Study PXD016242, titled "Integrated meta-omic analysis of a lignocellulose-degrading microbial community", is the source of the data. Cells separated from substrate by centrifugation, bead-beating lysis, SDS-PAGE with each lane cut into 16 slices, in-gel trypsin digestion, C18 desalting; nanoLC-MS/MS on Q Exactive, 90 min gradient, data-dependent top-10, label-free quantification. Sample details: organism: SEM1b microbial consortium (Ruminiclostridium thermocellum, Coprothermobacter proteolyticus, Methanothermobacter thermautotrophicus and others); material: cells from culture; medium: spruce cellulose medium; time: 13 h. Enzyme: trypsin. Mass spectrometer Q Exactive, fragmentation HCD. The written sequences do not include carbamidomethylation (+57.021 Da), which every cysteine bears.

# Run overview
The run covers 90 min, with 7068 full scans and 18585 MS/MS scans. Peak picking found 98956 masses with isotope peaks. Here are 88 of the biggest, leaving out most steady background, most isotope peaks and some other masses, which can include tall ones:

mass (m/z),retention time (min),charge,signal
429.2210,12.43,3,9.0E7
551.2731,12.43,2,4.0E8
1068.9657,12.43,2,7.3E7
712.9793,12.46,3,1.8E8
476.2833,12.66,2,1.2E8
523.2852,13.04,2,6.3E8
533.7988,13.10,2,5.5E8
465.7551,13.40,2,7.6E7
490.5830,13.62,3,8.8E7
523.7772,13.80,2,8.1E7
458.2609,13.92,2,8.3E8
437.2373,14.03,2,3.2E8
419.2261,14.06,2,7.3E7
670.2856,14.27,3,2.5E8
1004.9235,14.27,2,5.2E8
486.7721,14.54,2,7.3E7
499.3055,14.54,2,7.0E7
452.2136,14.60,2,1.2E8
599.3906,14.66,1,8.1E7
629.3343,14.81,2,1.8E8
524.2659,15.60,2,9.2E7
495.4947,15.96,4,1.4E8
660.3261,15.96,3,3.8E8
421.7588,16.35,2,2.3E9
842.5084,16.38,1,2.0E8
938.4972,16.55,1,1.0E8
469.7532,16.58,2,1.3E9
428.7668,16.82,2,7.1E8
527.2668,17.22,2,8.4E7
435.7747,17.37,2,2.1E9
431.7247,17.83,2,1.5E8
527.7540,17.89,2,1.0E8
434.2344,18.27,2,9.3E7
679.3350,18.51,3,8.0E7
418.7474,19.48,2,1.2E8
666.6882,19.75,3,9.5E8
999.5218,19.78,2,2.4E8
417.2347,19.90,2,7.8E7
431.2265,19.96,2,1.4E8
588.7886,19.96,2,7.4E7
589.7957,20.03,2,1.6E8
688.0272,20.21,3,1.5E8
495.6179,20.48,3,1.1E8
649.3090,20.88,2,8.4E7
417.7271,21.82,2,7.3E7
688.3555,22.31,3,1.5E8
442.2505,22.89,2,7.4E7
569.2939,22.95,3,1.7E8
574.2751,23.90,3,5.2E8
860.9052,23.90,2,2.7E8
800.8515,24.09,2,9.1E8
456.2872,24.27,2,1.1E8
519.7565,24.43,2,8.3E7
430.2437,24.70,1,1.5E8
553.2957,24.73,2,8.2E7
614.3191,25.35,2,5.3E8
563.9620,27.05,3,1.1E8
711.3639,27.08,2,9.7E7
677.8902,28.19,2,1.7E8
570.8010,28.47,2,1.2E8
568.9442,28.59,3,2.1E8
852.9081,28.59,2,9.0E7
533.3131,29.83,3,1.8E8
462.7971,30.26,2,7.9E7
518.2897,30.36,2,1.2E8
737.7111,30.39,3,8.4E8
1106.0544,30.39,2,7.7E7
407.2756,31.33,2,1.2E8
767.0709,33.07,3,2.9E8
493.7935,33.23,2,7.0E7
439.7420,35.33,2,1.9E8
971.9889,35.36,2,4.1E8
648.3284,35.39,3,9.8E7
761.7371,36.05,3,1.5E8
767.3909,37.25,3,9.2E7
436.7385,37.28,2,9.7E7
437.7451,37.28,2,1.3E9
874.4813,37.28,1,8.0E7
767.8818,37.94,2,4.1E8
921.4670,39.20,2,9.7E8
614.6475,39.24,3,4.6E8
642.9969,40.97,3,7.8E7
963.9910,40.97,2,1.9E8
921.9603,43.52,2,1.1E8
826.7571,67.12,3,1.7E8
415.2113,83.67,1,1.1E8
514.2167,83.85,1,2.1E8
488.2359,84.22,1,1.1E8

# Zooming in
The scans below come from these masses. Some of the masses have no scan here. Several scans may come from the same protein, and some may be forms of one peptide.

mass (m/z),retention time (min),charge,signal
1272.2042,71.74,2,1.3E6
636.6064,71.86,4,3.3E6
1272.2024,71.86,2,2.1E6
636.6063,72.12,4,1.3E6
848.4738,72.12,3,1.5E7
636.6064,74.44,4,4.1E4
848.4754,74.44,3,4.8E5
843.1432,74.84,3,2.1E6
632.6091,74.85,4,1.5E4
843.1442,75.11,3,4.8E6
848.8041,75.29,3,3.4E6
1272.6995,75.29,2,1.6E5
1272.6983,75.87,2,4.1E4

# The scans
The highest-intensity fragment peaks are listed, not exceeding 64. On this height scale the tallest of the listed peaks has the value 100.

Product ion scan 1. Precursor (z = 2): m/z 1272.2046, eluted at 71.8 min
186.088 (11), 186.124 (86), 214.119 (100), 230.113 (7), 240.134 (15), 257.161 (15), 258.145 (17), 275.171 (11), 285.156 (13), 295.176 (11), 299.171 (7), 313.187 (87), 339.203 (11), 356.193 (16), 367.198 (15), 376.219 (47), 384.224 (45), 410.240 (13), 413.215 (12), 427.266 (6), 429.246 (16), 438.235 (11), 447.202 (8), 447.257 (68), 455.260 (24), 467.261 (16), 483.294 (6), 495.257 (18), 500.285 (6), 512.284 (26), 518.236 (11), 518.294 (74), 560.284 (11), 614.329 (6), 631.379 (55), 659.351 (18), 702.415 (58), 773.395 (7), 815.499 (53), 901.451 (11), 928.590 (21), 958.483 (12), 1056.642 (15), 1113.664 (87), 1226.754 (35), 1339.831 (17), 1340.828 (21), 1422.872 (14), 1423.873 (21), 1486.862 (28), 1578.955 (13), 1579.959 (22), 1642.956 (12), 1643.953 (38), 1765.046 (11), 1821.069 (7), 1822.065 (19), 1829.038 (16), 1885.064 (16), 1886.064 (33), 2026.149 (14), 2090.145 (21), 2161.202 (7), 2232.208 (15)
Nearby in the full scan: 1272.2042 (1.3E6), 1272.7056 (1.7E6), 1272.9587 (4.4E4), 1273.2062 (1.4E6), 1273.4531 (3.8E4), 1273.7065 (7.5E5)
Ranking:
#1 NVVAAGFGGQGVM[Oxidation]LLGQILALAATQK, probability 0.99
From: Ketoisovalerate oxidoreductase subunit VorA (VOR) (2-oxoisovalerate oxidoreductase alpha chain) (2-oxoisovalerateferredoxin reductase subunit alpha) (COPRO5265_0787, B5Y8N7, Coprothermobacter proteolyticus)
What each peak is: {"186.09": "int. GQ", "186.12": "a2", "214.12": "b2", "230.11": "int. TQ", "257.16": "y2-H2O", "258.15": "y2-NH3", "275.17": "y2", "285.16": "int. QGV", "295.18": "b3-H2O", "299.17": "int. LGQ", "313.19": "b3", "367.20": "b4-NH3", "376.22": "y3", "384.22": "b4", "427.27": "a5", "429.25": "y4-H2O", "438.24": "b5-NH3", "447.26": "y4", "455.26": "b5", "495.26": "b6-NH3", "500.29": "y5-H2O", "512.28": "b6", "518.29": "y5", "631.38": "y6", "659.35": "b7", "702.42": "y7", "773.40": "b9", "815.50": "y8", "901.45": "b10", "928.59": "y9", "958.48": "b11", "1056.64": "y10", "1113.66": "y11", "1226.75": "y12", "1339.83": "y13", "1340.83": "y13 isotope", "1422.87": "y14-CH4SO", "1423.87": "y14-CH4SO isotope", "1486.86": "y14", "1578.96": "y16-CH4SO", "1579.96": "y16-CH4SO isotope", "1642.96": "y16", "1821.07": "y19-CH4SO", "1885.06": "y19", "1886.06": "y19 isotope"}

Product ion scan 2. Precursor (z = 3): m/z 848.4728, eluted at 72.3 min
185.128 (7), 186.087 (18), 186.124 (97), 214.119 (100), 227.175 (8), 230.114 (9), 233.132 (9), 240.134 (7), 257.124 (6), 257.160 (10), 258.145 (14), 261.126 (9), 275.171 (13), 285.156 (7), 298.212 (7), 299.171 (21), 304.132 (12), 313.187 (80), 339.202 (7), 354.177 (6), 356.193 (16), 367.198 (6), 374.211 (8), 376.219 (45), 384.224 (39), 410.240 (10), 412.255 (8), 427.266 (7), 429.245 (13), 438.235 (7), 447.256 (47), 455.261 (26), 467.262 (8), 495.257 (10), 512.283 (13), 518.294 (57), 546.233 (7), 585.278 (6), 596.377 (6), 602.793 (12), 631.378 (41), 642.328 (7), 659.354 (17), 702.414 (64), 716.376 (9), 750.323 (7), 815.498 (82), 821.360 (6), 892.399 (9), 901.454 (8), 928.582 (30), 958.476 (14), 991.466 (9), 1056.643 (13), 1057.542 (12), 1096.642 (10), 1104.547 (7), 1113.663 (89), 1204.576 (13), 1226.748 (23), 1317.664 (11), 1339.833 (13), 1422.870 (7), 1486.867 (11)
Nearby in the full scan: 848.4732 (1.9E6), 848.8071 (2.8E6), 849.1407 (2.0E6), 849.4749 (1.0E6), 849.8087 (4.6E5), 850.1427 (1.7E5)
Same neutral mass as scan 1, in a different charge state. The peaks in common include scan 1's y7, y8, y9, y10, y11, y12, y13 and y14.
Ranking:
#1 NVVAAGFGGQGVM[Oxidation]LLGQILALAATQK, probability 0.99
From: Ketoisovalerate oxidoreductase subunit VorA (VOR) (2-oxoisovalerate oxidoreductase alpha chain) (2-oxoisovalerateferredoxin reductase subunit alpha) (COPRO5265_0787, B5Y8N7, Coprothermobacter proteolyticus)
What each peak is: {"185.13": "int. LA", "186.09": "int. GQ", "186.12": "a2", "214.12": "b2", "227.18": "int. LL", "230.11": "int. TQ", "233.13": "int. M[Oxidation]L-CO", "257.16": "y2-H2O", "258.15": "y2-NH3", "261.13": "int. M[Oxidation]L", "275.17": "y2", "285.16": "int. QGV", "298.21": "int. ILA", "299.17": "int. LGQ", "304.13": "int. GVM[Oxidation]", "313.19": "b3", "367.20": "b4-NH3", "374.21": "int. M[Oxidation]LL", "376.22": "y3", "384.22": "b4", "412.26": "int. LLGQ", "427.27": "a5", "429.25": "y4-H2O", "438.24": "b5-NH3", "447.26": "y4", "455.26": "b5", "495.26": "b6-NH3", "512.28": "b6", "518.29": "y5", "631.38": "y6", "642.33": "b7-NH3", "659.35": "b7", "702.41": "y7", "716.38": "b8", "815.50": "y8", "901.45": "b10", "928.58": "y9", "958.48": "b11", "1056.64": "y10", "1057.54": "b12", "1096.64": "y11-NH3", "1113.66": "y11", "1204.58": "b13", "1226.75": "y12", "1317.66": "b14", "1339.83": "y13", "1422.87": "y14-CH4SO", "1486.87": "y14"}

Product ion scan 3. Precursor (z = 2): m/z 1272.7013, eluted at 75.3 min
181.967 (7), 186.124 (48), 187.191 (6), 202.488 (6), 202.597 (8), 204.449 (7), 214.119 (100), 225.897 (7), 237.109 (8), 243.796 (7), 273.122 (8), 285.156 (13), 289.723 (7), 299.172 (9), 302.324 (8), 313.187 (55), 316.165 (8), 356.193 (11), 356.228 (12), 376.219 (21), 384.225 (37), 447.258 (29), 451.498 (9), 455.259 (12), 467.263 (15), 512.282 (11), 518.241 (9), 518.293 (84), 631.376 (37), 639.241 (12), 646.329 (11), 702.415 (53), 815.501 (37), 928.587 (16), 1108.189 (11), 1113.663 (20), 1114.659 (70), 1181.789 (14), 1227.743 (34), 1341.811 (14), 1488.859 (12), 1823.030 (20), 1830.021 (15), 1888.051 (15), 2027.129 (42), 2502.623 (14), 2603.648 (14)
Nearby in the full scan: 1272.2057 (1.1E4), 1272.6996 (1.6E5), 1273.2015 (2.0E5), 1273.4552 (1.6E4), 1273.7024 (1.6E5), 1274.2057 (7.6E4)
Compared with scan 2, this peptide measures about 0.99 Da heavier. Shared peaks include scan 2's b6, y3, y4, y5, y6, y7, y8 and y9. Shifted by that mass: scan 2's y11 to 1114.66, y12 to 1227.74.
Ranking:
#1 NVVAAGFGGQGVM[Oxidation]LLGQ[Deamidated]ILALAATQK, probability 0.85
#2 NVVAAGFGGQGVM[Oxidation]LLGQILALAATQK isolated at M+1, probability 0.05
Either deamidation, or the instrument picked a heavier isotope.
From: Ketoisovalerate oxidoreductase subunit VorA (VOR) (2-oxoisovalerate oxidoreductase alpha chain) (2-oxoisovalerateferredoxin reductase subunit alpha) (COPRO5265_0787, B5Y8N7, Coprothermobacter proteolyticus)
What each peak is under the best match: {"186.12": "a2", "214.12": "b2", "285.16": "int. QGV", "299.17": "int. VAAG", "313.19": "b3", "356.23": "a4", "376.22": "y3", "384.23": "b4", "447.26": "y4", "455.26": "b5", "512.28": "b6", "518.29": "y5", "631.38": "y6", "702.42": "y7", "815.50": "y8", "928.59": "y9", "1114.66": "y11", "1227.74": "y12", "2027.13": "b21"}

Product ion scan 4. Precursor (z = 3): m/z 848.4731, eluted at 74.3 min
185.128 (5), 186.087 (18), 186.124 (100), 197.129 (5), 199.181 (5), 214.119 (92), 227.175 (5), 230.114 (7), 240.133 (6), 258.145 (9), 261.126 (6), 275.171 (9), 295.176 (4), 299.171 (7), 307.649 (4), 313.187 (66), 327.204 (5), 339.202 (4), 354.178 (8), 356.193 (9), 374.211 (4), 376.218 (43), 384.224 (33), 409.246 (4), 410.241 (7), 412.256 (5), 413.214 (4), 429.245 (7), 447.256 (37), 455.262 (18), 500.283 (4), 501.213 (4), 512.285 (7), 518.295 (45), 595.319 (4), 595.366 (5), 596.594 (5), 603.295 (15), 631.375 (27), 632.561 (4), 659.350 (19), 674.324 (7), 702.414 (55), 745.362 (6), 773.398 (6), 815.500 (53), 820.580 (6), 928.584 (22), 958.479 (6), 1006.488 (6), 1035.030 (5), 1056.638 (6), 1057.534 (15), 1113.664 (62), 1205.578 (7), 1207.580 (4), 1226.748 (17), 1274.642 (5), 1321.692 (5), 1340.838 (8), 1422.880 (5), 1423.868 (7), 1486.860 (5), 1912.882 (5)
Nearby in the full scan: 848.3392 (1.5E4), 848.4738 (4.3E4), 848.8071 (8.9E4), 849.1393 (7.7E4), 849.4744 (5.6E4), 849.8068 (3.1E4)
Same precursor as scan 2, but 2 min later. The peaks in common include scan 2's y6, y7, y8, y9, y10, y11, y12 and y14.
Ranking:
#1 NVVAAGFGGQGVM[Oxidation]LLGQILALAATQK, probability 0.99
From: Ketoisovalerate oxidoreductase subunit VorA (VOR) (2-oxoisovalerate oxidoreductase alpha chain) (2-oxoisovalerateferredoxin reductase subunit alpha) (COPRO5265_0787, B5Y8N7, Coprothermobacter proteolyticus)
What each peak is: {"185.13": "int. LA", "186.09": "int. GQ", "186.12": "a2", "199.18": "int. LL-CO", "214.12": "b2", "227.18": "int. LL", "230.11": "int. TQ", "258.15": "y2-NH3", "261.13": "int. M[Oxidation]L", "275.17": "y2", "295.18": "b3-H2O", "299.17": "int. LGQ", "313.19": "b3", "327.20": "int. ALAA", "374.21": "int. M[Oxidation]LL", "376.22": "y3", "384.22": "b4", "412.26": "int. LLGQ", "429.25": "y4-H2O", "447.26": "y4", "455.26": "b5", "500.28": "y5-H2O", "512.29": "b6", "518.30": "y5", "631.38": "y6", "659.35": "b7", "702.41": "y7", "773.40": "b9", "815.50": "y8", "928.58": "y9", "958.48": "b11", "1056.64": "y10", "1057.53": "b12", "1113.66": "y11", "1226.75": "y12", "1486.86": "y14"}

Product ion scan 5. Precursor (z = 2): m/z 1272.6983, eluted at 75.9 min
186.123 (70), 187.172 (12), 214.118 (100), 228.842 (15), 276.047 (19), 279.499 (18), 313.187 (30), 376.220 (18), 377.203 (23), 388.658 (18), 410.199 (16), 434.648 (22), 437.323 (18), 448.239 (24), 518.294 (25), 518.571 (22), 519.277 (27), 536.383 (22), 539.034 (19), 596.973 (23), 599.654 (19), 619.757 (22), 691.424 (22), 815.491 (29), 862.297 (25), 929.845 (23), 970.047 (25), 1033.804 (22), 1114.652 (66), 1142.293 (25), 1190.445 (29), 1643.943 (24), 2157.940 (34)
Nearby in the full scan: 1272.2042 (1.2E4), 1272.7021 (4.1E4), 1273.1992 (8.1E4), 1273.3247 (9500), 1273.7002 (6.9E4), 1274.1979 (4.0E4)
The same precursor as scan 3. A modification may sit on another residue here, which would move the fragments between the two sites. Shared peaks include scan 3's b2, b3 and y11.
Ranking:
#1 NVVAAGFGGQGVM[Oxidation]LLGQILALAATQ[Deamidated]K, probability 0.55
#2 NVVAAGFGGQGVM[Oxidation]LLGQ[Deamidated]ILALAATQK, probability 0.30
The doubt is over which residue is modified.
From: Ketoisovalerate oxidoreductase subunit VorA (VOR) (2-oxoisovalerate oxidoreductase alpha chain) (2-oxoisovalerateferredoxin reductase subunit alpha) (COPRO5265_0787, B5Y8N7, Coprothermobacter proteolyticus)
What each peak is under the best match: {"186.12": "a2", "214.12": "b2", "313.19": "b3", "377.20": "y3", "448.24": "y4", "519.28": "y5", "1114.65": "y11", "1643.94": "y16"}

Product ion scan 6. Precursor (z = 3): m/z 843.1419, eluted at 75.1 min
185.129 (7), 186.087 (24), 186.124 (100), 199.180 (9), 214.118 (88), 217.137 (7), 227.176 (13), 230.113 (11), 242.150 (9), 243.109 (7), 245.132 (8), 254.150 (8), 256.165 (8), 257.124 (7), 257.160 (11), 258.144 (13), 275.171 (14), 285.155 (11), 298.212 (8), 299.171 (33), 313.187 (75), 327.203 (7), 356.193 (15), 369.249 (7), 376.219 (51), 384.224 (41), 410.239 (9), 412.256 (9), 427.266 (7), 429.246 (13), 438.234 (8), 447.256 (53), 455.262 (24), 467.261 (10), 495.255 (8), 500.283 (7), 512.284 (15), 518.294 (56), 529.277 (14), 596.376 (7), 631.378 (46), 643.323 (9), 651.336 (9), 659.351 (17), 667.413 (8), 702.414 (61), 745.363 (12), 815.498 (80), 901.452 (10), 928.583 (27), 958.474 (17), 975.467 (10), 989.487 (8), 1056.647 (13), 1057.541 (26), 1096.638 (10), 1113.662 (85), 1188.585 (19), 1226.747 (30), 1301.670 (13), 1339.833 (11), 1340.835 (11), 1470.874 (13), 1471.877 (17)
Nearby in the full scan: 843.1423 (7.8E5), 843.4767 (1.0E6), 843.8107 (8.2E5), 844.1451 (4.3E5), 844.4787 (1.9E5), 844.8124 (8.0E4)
Against scan 1, this peptide measures about 15.99 Da lighter. The peaks in common include that scan's y6, y7, y8, y9, y10, y11, y12 and y13. Moved by the same mass: scan 1's y14 to 1470.87.
Ranking:
#1 NVVAAGFGGQGVMLLGQILALAATQK, probability 0.99
From: Ketoisovalerate oxidoreductase subunit VorA (VOR) (2-oxoisovalerate oxidoreductase alpha chain) (2-oxoisovalerateferredoxin reductase subunit alpha) (COPRO5265_0787, B5Y8N7, Coprothermobacter proteolyticus)
What each peak is: {"185.13": "int. LA", "186.09": "int. GQ", "186.12": "a2", "199.18": "int. LL-CO", "214.12": "b2", "217.14": "int. ML-CO", "227.18": "int. LL", "230.11": "int. TQ", "242.15": "int. QI", "243.11": "int. GGQ", "245.13": "int. ML", "256.17": "int. ALA", "257.16": "y2-H2O", "258.14": "y2-NH3", "275.17": "y2", "285.16": "int. QGV", "298.21": "int. ILA", "299.17": "int. LGQ", "313.19": "b3", "327.20": "int. ALAA", "369.25": "int. LALA", "376.22": "y3", "384.22": "b4", "412.26": "int. LLGQ", "427.27": "a5", "429.25": "y4-H2O", "438.23": "b5-NH3", "447.26": "y4", "455.26": "b5", "495.26": "b6-NH3", "500.28": "y5-H2O", "512.28": "b6", "518.29": "y5", "631.38": "y6", "659.35": "b7", "702.41": "y7", "815.50": "y8", "901.45": "b10", "928.58": "y9", "958.47": "b11", "1056.65": "y10", "1057.54": "b12", "1096.64": "y11-NH3", "1113.66": "y11", "1188.59": "b13", "1226.75": "y12", "1301.67": "b14", "1339.83": "y13", "1340.84": "y13 isotope", "1470.87": "y14", "1471.88": "y14 isotope"}

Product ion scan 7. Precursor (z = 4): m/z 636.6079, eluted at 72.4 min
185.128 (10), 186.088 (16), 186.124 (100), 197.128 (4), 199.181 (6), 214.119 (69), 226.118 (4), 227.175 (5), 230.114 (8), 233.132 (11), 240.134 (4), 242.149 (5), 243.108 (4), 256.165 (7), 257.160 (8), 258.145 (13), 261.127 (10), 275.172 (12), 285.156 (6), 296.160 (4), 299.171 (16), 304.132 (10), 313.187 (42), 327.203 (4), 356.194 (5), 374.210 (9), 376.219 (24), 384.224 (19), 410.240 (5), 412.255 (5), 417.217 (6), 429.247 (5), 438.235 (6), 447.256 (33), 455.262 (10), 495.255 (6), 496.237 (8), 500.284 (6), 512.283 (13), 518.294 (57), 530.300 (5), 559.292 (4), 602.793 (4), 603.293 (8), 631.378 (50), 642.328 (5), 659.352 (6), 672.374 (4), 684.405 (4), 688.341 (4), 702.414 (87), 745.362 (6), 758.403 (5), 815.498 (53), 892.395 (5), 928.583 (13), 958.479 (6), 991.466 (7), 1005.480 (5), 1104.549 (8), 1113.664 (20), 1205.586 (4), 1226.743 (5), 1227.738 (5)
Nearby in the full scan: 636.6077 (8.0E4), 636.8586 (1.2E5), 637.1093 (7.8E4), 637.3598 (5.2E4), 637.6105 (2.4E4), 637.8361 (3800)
The same neutral mass as scan 4, in a different charge state, but 2 min earlier. Recurring here: that scan's y4, y5, y6, y7, y8, y9, y11 and y12.
Ranking:
#1 NVVAAGFGGQGVM[Oxidation]LLGQILALAATQK, probability 0.99
From: Ketoisovalerate oxidoreductase subunit VorA (VOR) (2-oxoisovalerate oxidoreductase alpha chain) (2-oxoisovalerateferredoxin reductase subunit alpha) (COPRO5265_0787, B5Y8N7, Coprothermobacter proteolyticus)
What each peak is: {"185.13": "int. LA", "186.09": "int. GQ", "186.12": "a2", "199.18": "int. LL-CO", "214.12": "b2", "227.18": "int. LL", "230.11": "int. TQ", "233.13": "int. M[Oxidation]L-CO", "242.15": "int. QI", "243.11": "int. GGQ", "256.17": "int. ALA", "257.16": "y2-H2O", "258.15": "y2-NH3", "261.13": "int. M[Oxidation]L", "275.17": "y2", "285.16": "int. QGV", "296.16": "b3-NH3", "299.17": "int. LGQ", "304.13": "int. GVM[Oxidation]", "313.19": "b3", "327.20": "int. ALAA", "374.21": "int. M[Oxidation]LL", "376.22": "y3", "384.22": "b4", "412.26": "int. LLGQ", "417.22": "int. GVM[Oxidation]L", "429.25": "y4-H2O", "438.24": "b5-NH3", "447.26": "y4", "455.26": "b5", "495.26": "b6-NH3", "500.28": "y5-H2O", "512.28": "b6", "518.29": "y5", "631.38": "y6", "642.33": "b7-NH3", "659.35": "b7", "684.41": "y7-H2O", "702.41": "y7", "815.50": "y8", "928.58": "y9", "958.48": "b11", "1113.66": "y11", "1226.74": "y12", "1227.74": "y12 isotope"}

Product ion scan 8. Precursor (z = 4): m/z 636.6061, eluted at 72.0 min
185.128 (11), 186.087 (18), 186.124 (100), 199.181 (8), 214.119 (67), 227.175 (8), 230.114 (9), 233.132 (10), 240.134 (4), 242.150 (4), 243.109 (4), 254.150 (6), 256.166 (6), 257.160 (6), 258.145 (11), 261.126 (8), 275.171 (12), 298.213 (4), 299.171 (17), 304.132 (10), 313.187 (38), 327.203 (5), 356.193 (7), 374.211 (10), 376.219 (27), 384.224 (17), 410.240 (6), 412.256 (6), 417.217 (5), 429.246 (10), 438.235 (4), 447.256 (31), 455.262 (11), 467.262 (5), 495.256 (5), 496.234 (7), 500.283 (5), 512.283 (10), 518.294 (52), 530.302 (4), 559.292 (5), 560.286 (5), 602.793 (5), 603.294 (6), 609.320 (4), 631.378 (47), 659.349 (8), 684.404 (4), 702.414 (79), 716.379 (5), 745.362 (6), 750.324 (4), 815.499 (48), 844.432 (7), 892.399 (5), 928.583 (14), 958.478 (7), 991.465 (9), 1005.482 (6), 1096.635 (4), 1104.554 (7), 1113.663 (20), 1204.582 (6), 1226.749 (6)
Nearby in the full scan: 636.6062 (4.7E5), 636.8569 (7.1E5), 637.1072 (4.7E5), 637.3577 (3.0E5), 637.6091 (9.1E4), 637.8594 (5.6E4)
Same neutral mass as scan 1, at another charge and at about the same time. Shared peaks include scan 1's y4, y5, y6, y7, y8, y9, y11 and y12.
Ranking:
#1 NVVAAGFGGQGVM[Oxidation]LLGQILALAATQK, probability 0.99
From: Ketoisovalerate oxidoreductase subunit VorA (VOR) (2-oxoisovalerate oxidoreductase alpha chain) (2-oxoisovalerateferredoxin reductase subunit alpha) (COPRO5265_0787, B5Y8N7, Coprothermobacter proteolyticus)
What each peak is: {"185.13": "int. LA", "186.09": "int. GQ", "186.12": "a2", "199.18": "int. LL-CO", "214.12": "b2", "227.18": "int. LL", "230.11": "int. TQ", "233.13": "int. M[Oxidation]L-CO", "242.15": "int. QI", "243.11": "int. GGQ", "256.17": "int. ALA", "257.16": "y2-H2O", "258.15": "y2-NH3", "261.13": "int. M[Oxidation]L", "275.17": "y2", "298.21": "int. ILA", "299.17": "int. LGQ", "304.13": "int. GVM[Oxidation]", "313.19": "b3", "327.20": "int. ALAA", "374.21": "int. M[Oxidation]LL", "376.22": "y3", "384.22": "b4", "412.26": "int. LLGQ", "417.22": "int. GVM[Oxidation]L", "429.25": "y4-H2O", "438.24": "b5-NH3", "447.26": "y4", "455.26": "b5", "495.26": "b6-NH3", "500.28": "y5-H2O", "512.28": "b6", "518.29": "y5", "631.38": "y6", "659.35": "b7", "684.40": "y7-H2O", "702.41": "y7", "716.38": "b8", "815.50": "y8", "928.58": "y9", "958.48": "b11", "1096.64": "y11-NH3", "1113.66": "y11", "1204.58": "b13", "1226.75": "y12"}

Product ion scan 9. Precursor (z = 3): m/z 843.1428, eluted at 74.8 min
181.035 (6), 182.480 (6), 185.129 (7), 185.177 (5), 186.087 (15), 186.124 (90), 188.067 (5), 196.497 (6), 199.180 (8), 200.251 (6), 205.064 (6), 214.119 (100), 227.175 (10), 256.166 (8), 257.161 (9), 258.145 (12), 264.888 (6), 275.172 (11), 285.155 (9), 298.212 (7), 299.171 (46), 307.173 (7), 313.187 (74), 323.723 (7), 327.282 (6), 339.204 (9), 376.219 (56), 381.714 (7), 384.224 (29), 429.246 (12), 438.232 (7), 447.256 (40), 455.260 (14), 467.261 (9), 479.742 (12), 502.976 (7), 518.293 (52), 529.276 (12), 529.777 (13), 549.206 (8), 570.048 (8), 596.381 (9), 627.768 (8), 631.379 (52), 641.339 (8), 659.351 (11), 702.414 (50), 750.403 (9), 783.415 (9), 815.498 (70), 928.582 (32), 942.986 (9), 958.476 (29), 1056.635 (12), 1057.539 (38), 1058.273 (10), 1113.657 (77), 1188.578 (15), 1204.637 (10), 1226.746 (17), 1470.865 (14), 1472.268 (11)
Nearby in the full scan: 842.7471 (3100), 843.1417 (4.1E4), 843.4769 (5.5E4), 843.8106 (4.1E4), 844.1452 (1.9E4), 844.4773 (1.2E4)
Same precursor as scan 6 and at about the same time. Recurring here: that scan's y6, y7, y8, y9, y10, y11, y12 and y14.
Ranking:
#1 NVVAAGFGGQGVMLLGQILALAATQK, probability 0.99
From: Ketoisovalerate oxidoreductase subunit VorA (VOR) (2-oxoisovalerate oxidoreductase alpha chain) (2-oxoisovalerateferredoxin reductase subunit alpha) (COPRO5265_0787, B5Y8N7, Coprothermobacter proteolyticus)
What each peak is: {"185.13": "int. LA", "186.09": "int. GQ", "186.12": "a2", "199.18": "int. LL-CO", "214.12": "b2", "227.18": "int. LL", "256.17": "int. ALA", "257.16": "y2-H2O", "258.15": "y2-NH3", "275.17": "y2", "285.16": "int. QGV", "298.21": "int. ILA", "299.17": "int. LGQ", "313.19": "b3", "376.22": "y3", "384.22": "b4", "429.25": "y4-H2O", "438.23": "b5-NH3", "447.26": "y4", "455.26": "b5", "518.29": "y5", "631.38": "y6", "641.34": "b7-H2O", "659.35": "b7", "702.41": "y7", "815.50": "y8", "928.58": "y9", "958.48": "b11", "1056.64": "y10", "1057.54": "b12", "1113.66": "y11", "1188.58": "b13", "1226.75": "y12", "1470.87": "y14"}

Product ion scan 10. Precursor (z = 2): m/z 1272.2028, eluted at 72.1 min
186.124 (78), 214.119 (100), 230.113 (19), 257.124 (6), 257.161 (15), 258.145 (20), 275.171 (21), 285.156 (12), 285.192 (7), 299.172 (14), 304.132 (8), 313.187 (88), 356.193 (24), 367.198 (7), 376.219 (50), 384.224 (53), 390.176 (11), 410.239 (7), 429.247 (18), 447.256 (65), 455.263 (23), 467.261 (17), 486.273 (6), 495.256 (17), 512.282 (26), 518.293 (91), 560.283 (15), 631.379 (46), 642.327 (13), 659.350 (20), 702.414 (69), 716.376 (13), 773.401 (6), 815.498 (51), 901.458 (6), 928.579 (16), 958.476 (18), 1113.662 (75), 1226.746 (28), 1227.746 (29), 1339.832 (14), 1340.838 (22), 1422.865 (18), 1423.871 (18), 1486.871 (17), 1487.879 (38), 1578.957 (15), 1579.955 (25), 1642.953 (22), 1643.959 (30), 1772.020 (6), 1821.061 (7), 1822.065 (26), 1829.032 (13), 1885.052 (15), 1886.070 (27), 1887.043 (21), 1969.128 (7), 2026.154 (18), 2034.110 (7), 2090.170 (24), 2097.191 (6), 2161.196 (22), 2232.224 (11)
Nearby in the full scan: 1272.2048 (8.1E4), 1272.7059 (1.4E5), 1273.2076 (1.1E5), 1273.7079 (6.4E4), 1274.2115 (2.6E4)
Same precursor as scan 1 and at about the same time. Shared peaks include scan 1's y8, y9, y11, y12, y13, y14, y16 and y19.
Ranking:
#1 NVVAAGFGGQGVM[Oxidation]LLGQILALAATQK, probability 0.99
From: Ketoisovalerate oxidoreductase subunit VorA (VOR) (2-oxoisovalerate oxidoreductase alpha chain) (2-oxoisovalerateferredoxin reductase subunit alpha) (COPRO5265_0787, B5Y8N7, Coprothermobacter proteolyticus)
What each peak is: {"186.12": "a2", "214.12": "b2", "230.11": "int. TQ", "257.16": "y2-H2O", "258.15": "y2-NH3", "275.17": "y2", "285.16": "int. QGV", "285.19": "a3", "299.17": "int. LGQ", "304.13": "int. GVM[Oxidation]", "313.19": "b3", "367.20": "b4-NH3", "376.22": "y3", "384.22": "b4", "390.18": "int. FGGQ", "429.25": "y4-H2O", "447.26": "y4", "455.26": "b5", "495.26": "b6-NH3", "512.28": "b6", "518.29": "y5", "631.38": "y6", "642.33": "b7-NH3", "659.35": "b7", "702.41": "y7", "716.38": "b8", "773.40": "b9", "815.50": "y8", "901.46": "b10", "928.58": "y9", "958.48": "b11", "1113.66": "y11", "1226.75": "y12", "1227.75": "y12 isotope", "1339.83": "y13", "1340.84": "y13 isotope", "1422.87": "y14-CH4SO", "1423.87": "y14-CH4SO isotope", "1486.87": "y14", "1578.96": "y16-CH4SO", "1579.96": "y16-CH4SO isotope", "1642.95": "y16", "1643.96": "y16 isotope", "1821.06": "y19-CH4SO", "1885.05": "y19", "1886.07": "y19 isotope"}

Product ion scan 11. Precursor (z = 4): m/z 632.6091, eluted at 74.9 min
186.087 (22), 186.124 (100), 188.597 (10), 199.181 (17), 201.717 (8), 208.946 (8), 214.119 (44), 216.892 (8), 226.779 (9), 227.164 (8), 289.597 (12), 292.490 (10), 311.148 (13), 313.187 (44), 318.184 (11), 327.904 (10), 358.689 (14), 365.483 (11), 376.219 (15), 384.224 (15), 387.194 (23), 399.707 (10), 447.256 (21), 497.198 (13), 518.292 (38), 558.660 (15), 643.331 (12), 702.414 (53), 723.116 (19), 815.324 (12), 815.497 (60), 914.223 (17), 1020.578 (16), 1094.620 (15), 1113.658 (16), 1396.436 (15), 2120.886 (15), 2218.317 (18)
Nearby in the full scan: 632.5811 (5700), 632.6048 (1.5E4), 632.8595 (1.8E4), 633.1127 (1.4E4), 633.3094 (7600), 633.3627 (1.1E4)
The same neutral mass as scan 9, in a different charge state and at about the same time. Recurring here: scan 9's b3, b4, y3, y4, y5, y7, y8 and y11.
Ranking:
#1 NVVAAGFGGQGVMLLGQILALAATQK, probability 0.90
From: Ketoisovalerate oxidoreductase subunit VorA (VOR) (2-oxoisovalerate oxidoreductase alpha chain) (2-oxoisovalerateferredoxin reductase subunit alpha) (COPRO5265_0787, B5Y8N7, Coprothermobacter proteolyticus)
What each peak is: {"186.09": "int. GQ", "186.12": "a2", "214.12": "b2", "313.19": "b3", "376.22": "y3", "384.22": "b4", "447.26": "y4", "518.29": "y5", "702.41": "y7", "815.50": "y8", "1113.66": "y11"}

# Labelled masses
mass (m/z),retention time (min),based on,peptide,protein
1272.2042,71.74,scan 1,NVVAAGFGGQGVM[Oxidation]LLGQILALAATQK,Ketoisovalerate oxidoreductase subunit VorA (VOR) (2-oxoisovalerate oxidoreductase alpha chain) (2-oxoisovalerateferredoxin reductase subunit alpha) (B5Y8N7)
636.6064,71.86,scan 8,NVVAAGFGGQGVM[Oxidation]LLGQILALAATQK,Ketoisovalerate oxidoreductase subunit VorA (VOR) (2-oxoisovalerate oxidoreductase alpha chain) (2-oxoisovalerateferredoxin reductase subunit alpha) (B5Y8N7)
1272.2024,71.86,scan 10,NVVAAGFGGQGVM[Oxidation]LLGQILALAATQK,Ketoisovalerate oxidoreductase subunit VorA (VOR) (2-oxoisovalerate oxidoreductase alpha chain) (2-oxoisovalerateferredoxin reductase subunit alpha) (B5Y8N7)
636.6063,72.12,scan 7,NVVAAGFGGQGVM[Oxidation]LLGQILALAATQK,Ketoisovalerate oxidoreductase subunit VorA (VOR) (2-oxoisovalerate oxidoreductase alpha chain) (2-oxoisovalerateferredoxin reductase subunit alpha) (B5Y8N7)
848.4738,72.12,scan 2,NVVAAGFGGQGVM[Oxidation]LLGQILALAATQK,Ketoisovalerate oxidoreductase subunit VorA (VOR) (2-oxoisovalerate oxidoreductase alpha chain) (2-oxoisovalerateferredoxin reductase subunit alpha) (B5Y8N7)
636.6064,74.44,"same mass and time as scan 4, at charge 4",NVVAAGFGGQGVM[Oxidation]LLGQILALAATQK,Ketoisovalerate oxidoreductase subunit VorA (VOR) (2-oxoisovalerate oxidoreductase alpha chain) (2-oxoisovalerateferredoxin reductase subunit alpha) (B5Y8N7)
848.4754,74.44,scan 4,NVVAAGFGGQGVM[Oxidation]LLGQILALAATQK,Ketoisovalerate oxidoreductase subunit VorA (VOR) (2-oxoisovalerate oxidoreductase alpha chain) (2-oxoisovalerateferredoxin reductase subunit alpha) (B5Y8N7)
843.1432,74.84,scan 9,NVVAAGFGGQGVMLLGQILALAATQK,Ketoisovalerate oxidoreductase subunit VorA (VOR) (2-oxoisovalerate oxidoreductase alpha chain) (2-oxoisovalerateferredoxin reductase subunit alpha) (B5Y8N7)
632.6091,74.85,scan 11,NVVAAGFGGQGVMLLGQILALAATQK,Ketoisovalerate oxidoreductase subunit VorA (VOR) (2-oxoisovalerate oxidoreductase alpha chain) (2-oxoisovalerateferredoxin reductase subunit alpha) (B5Y8N7)
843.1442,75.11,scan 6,NVVAAGFGGQGVMLLGQILALAATQK,Ketoisovalerate oxidoreductase subunit VorA (VOR) (2-oxoisovalerate oxidoreductase alpha chain) (2-oxoisovalerateferredoxin reductase subunit alpha) (B5Y8N7)
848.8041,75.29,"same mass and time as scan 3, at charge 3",NVVAAGFGGQGVM[Oxidation]LLGQ[Deamidated]ILALAATQK,Ketoisovalerate oxidoreductase subunit VorA (VOR) (2-oxoisovalerate oxidoreductase alpha chain) (2-oxoisovalerateferredoxin reductase subunit alpha) (B5Y8N7)
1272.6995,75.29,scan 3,NVVAAGFGGQGVM[Oxidation]LLGQ[Deamidated]ILALAATQK,Ketoisovalerate oxidoreductase subunit VorA (VOR) (2-oxoisovalerate oxidoreductase alpha chain) (2-oxoisovalerateferredoxin reductase subunit alpha) (B5Y8N7)
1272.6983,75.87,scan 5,NVVAAGFGGQGVM[Oxidation]LLGQILALAATQ[Deamidated]K (site uncertain),Ketoisovalerate oxidoreductase subunit VorA (VOR) (2-oxoisovalerate oxidoreductase alpha chain) (2-oxoisovalerateferredoxin reductase subunit alpha) (B5Y8N7)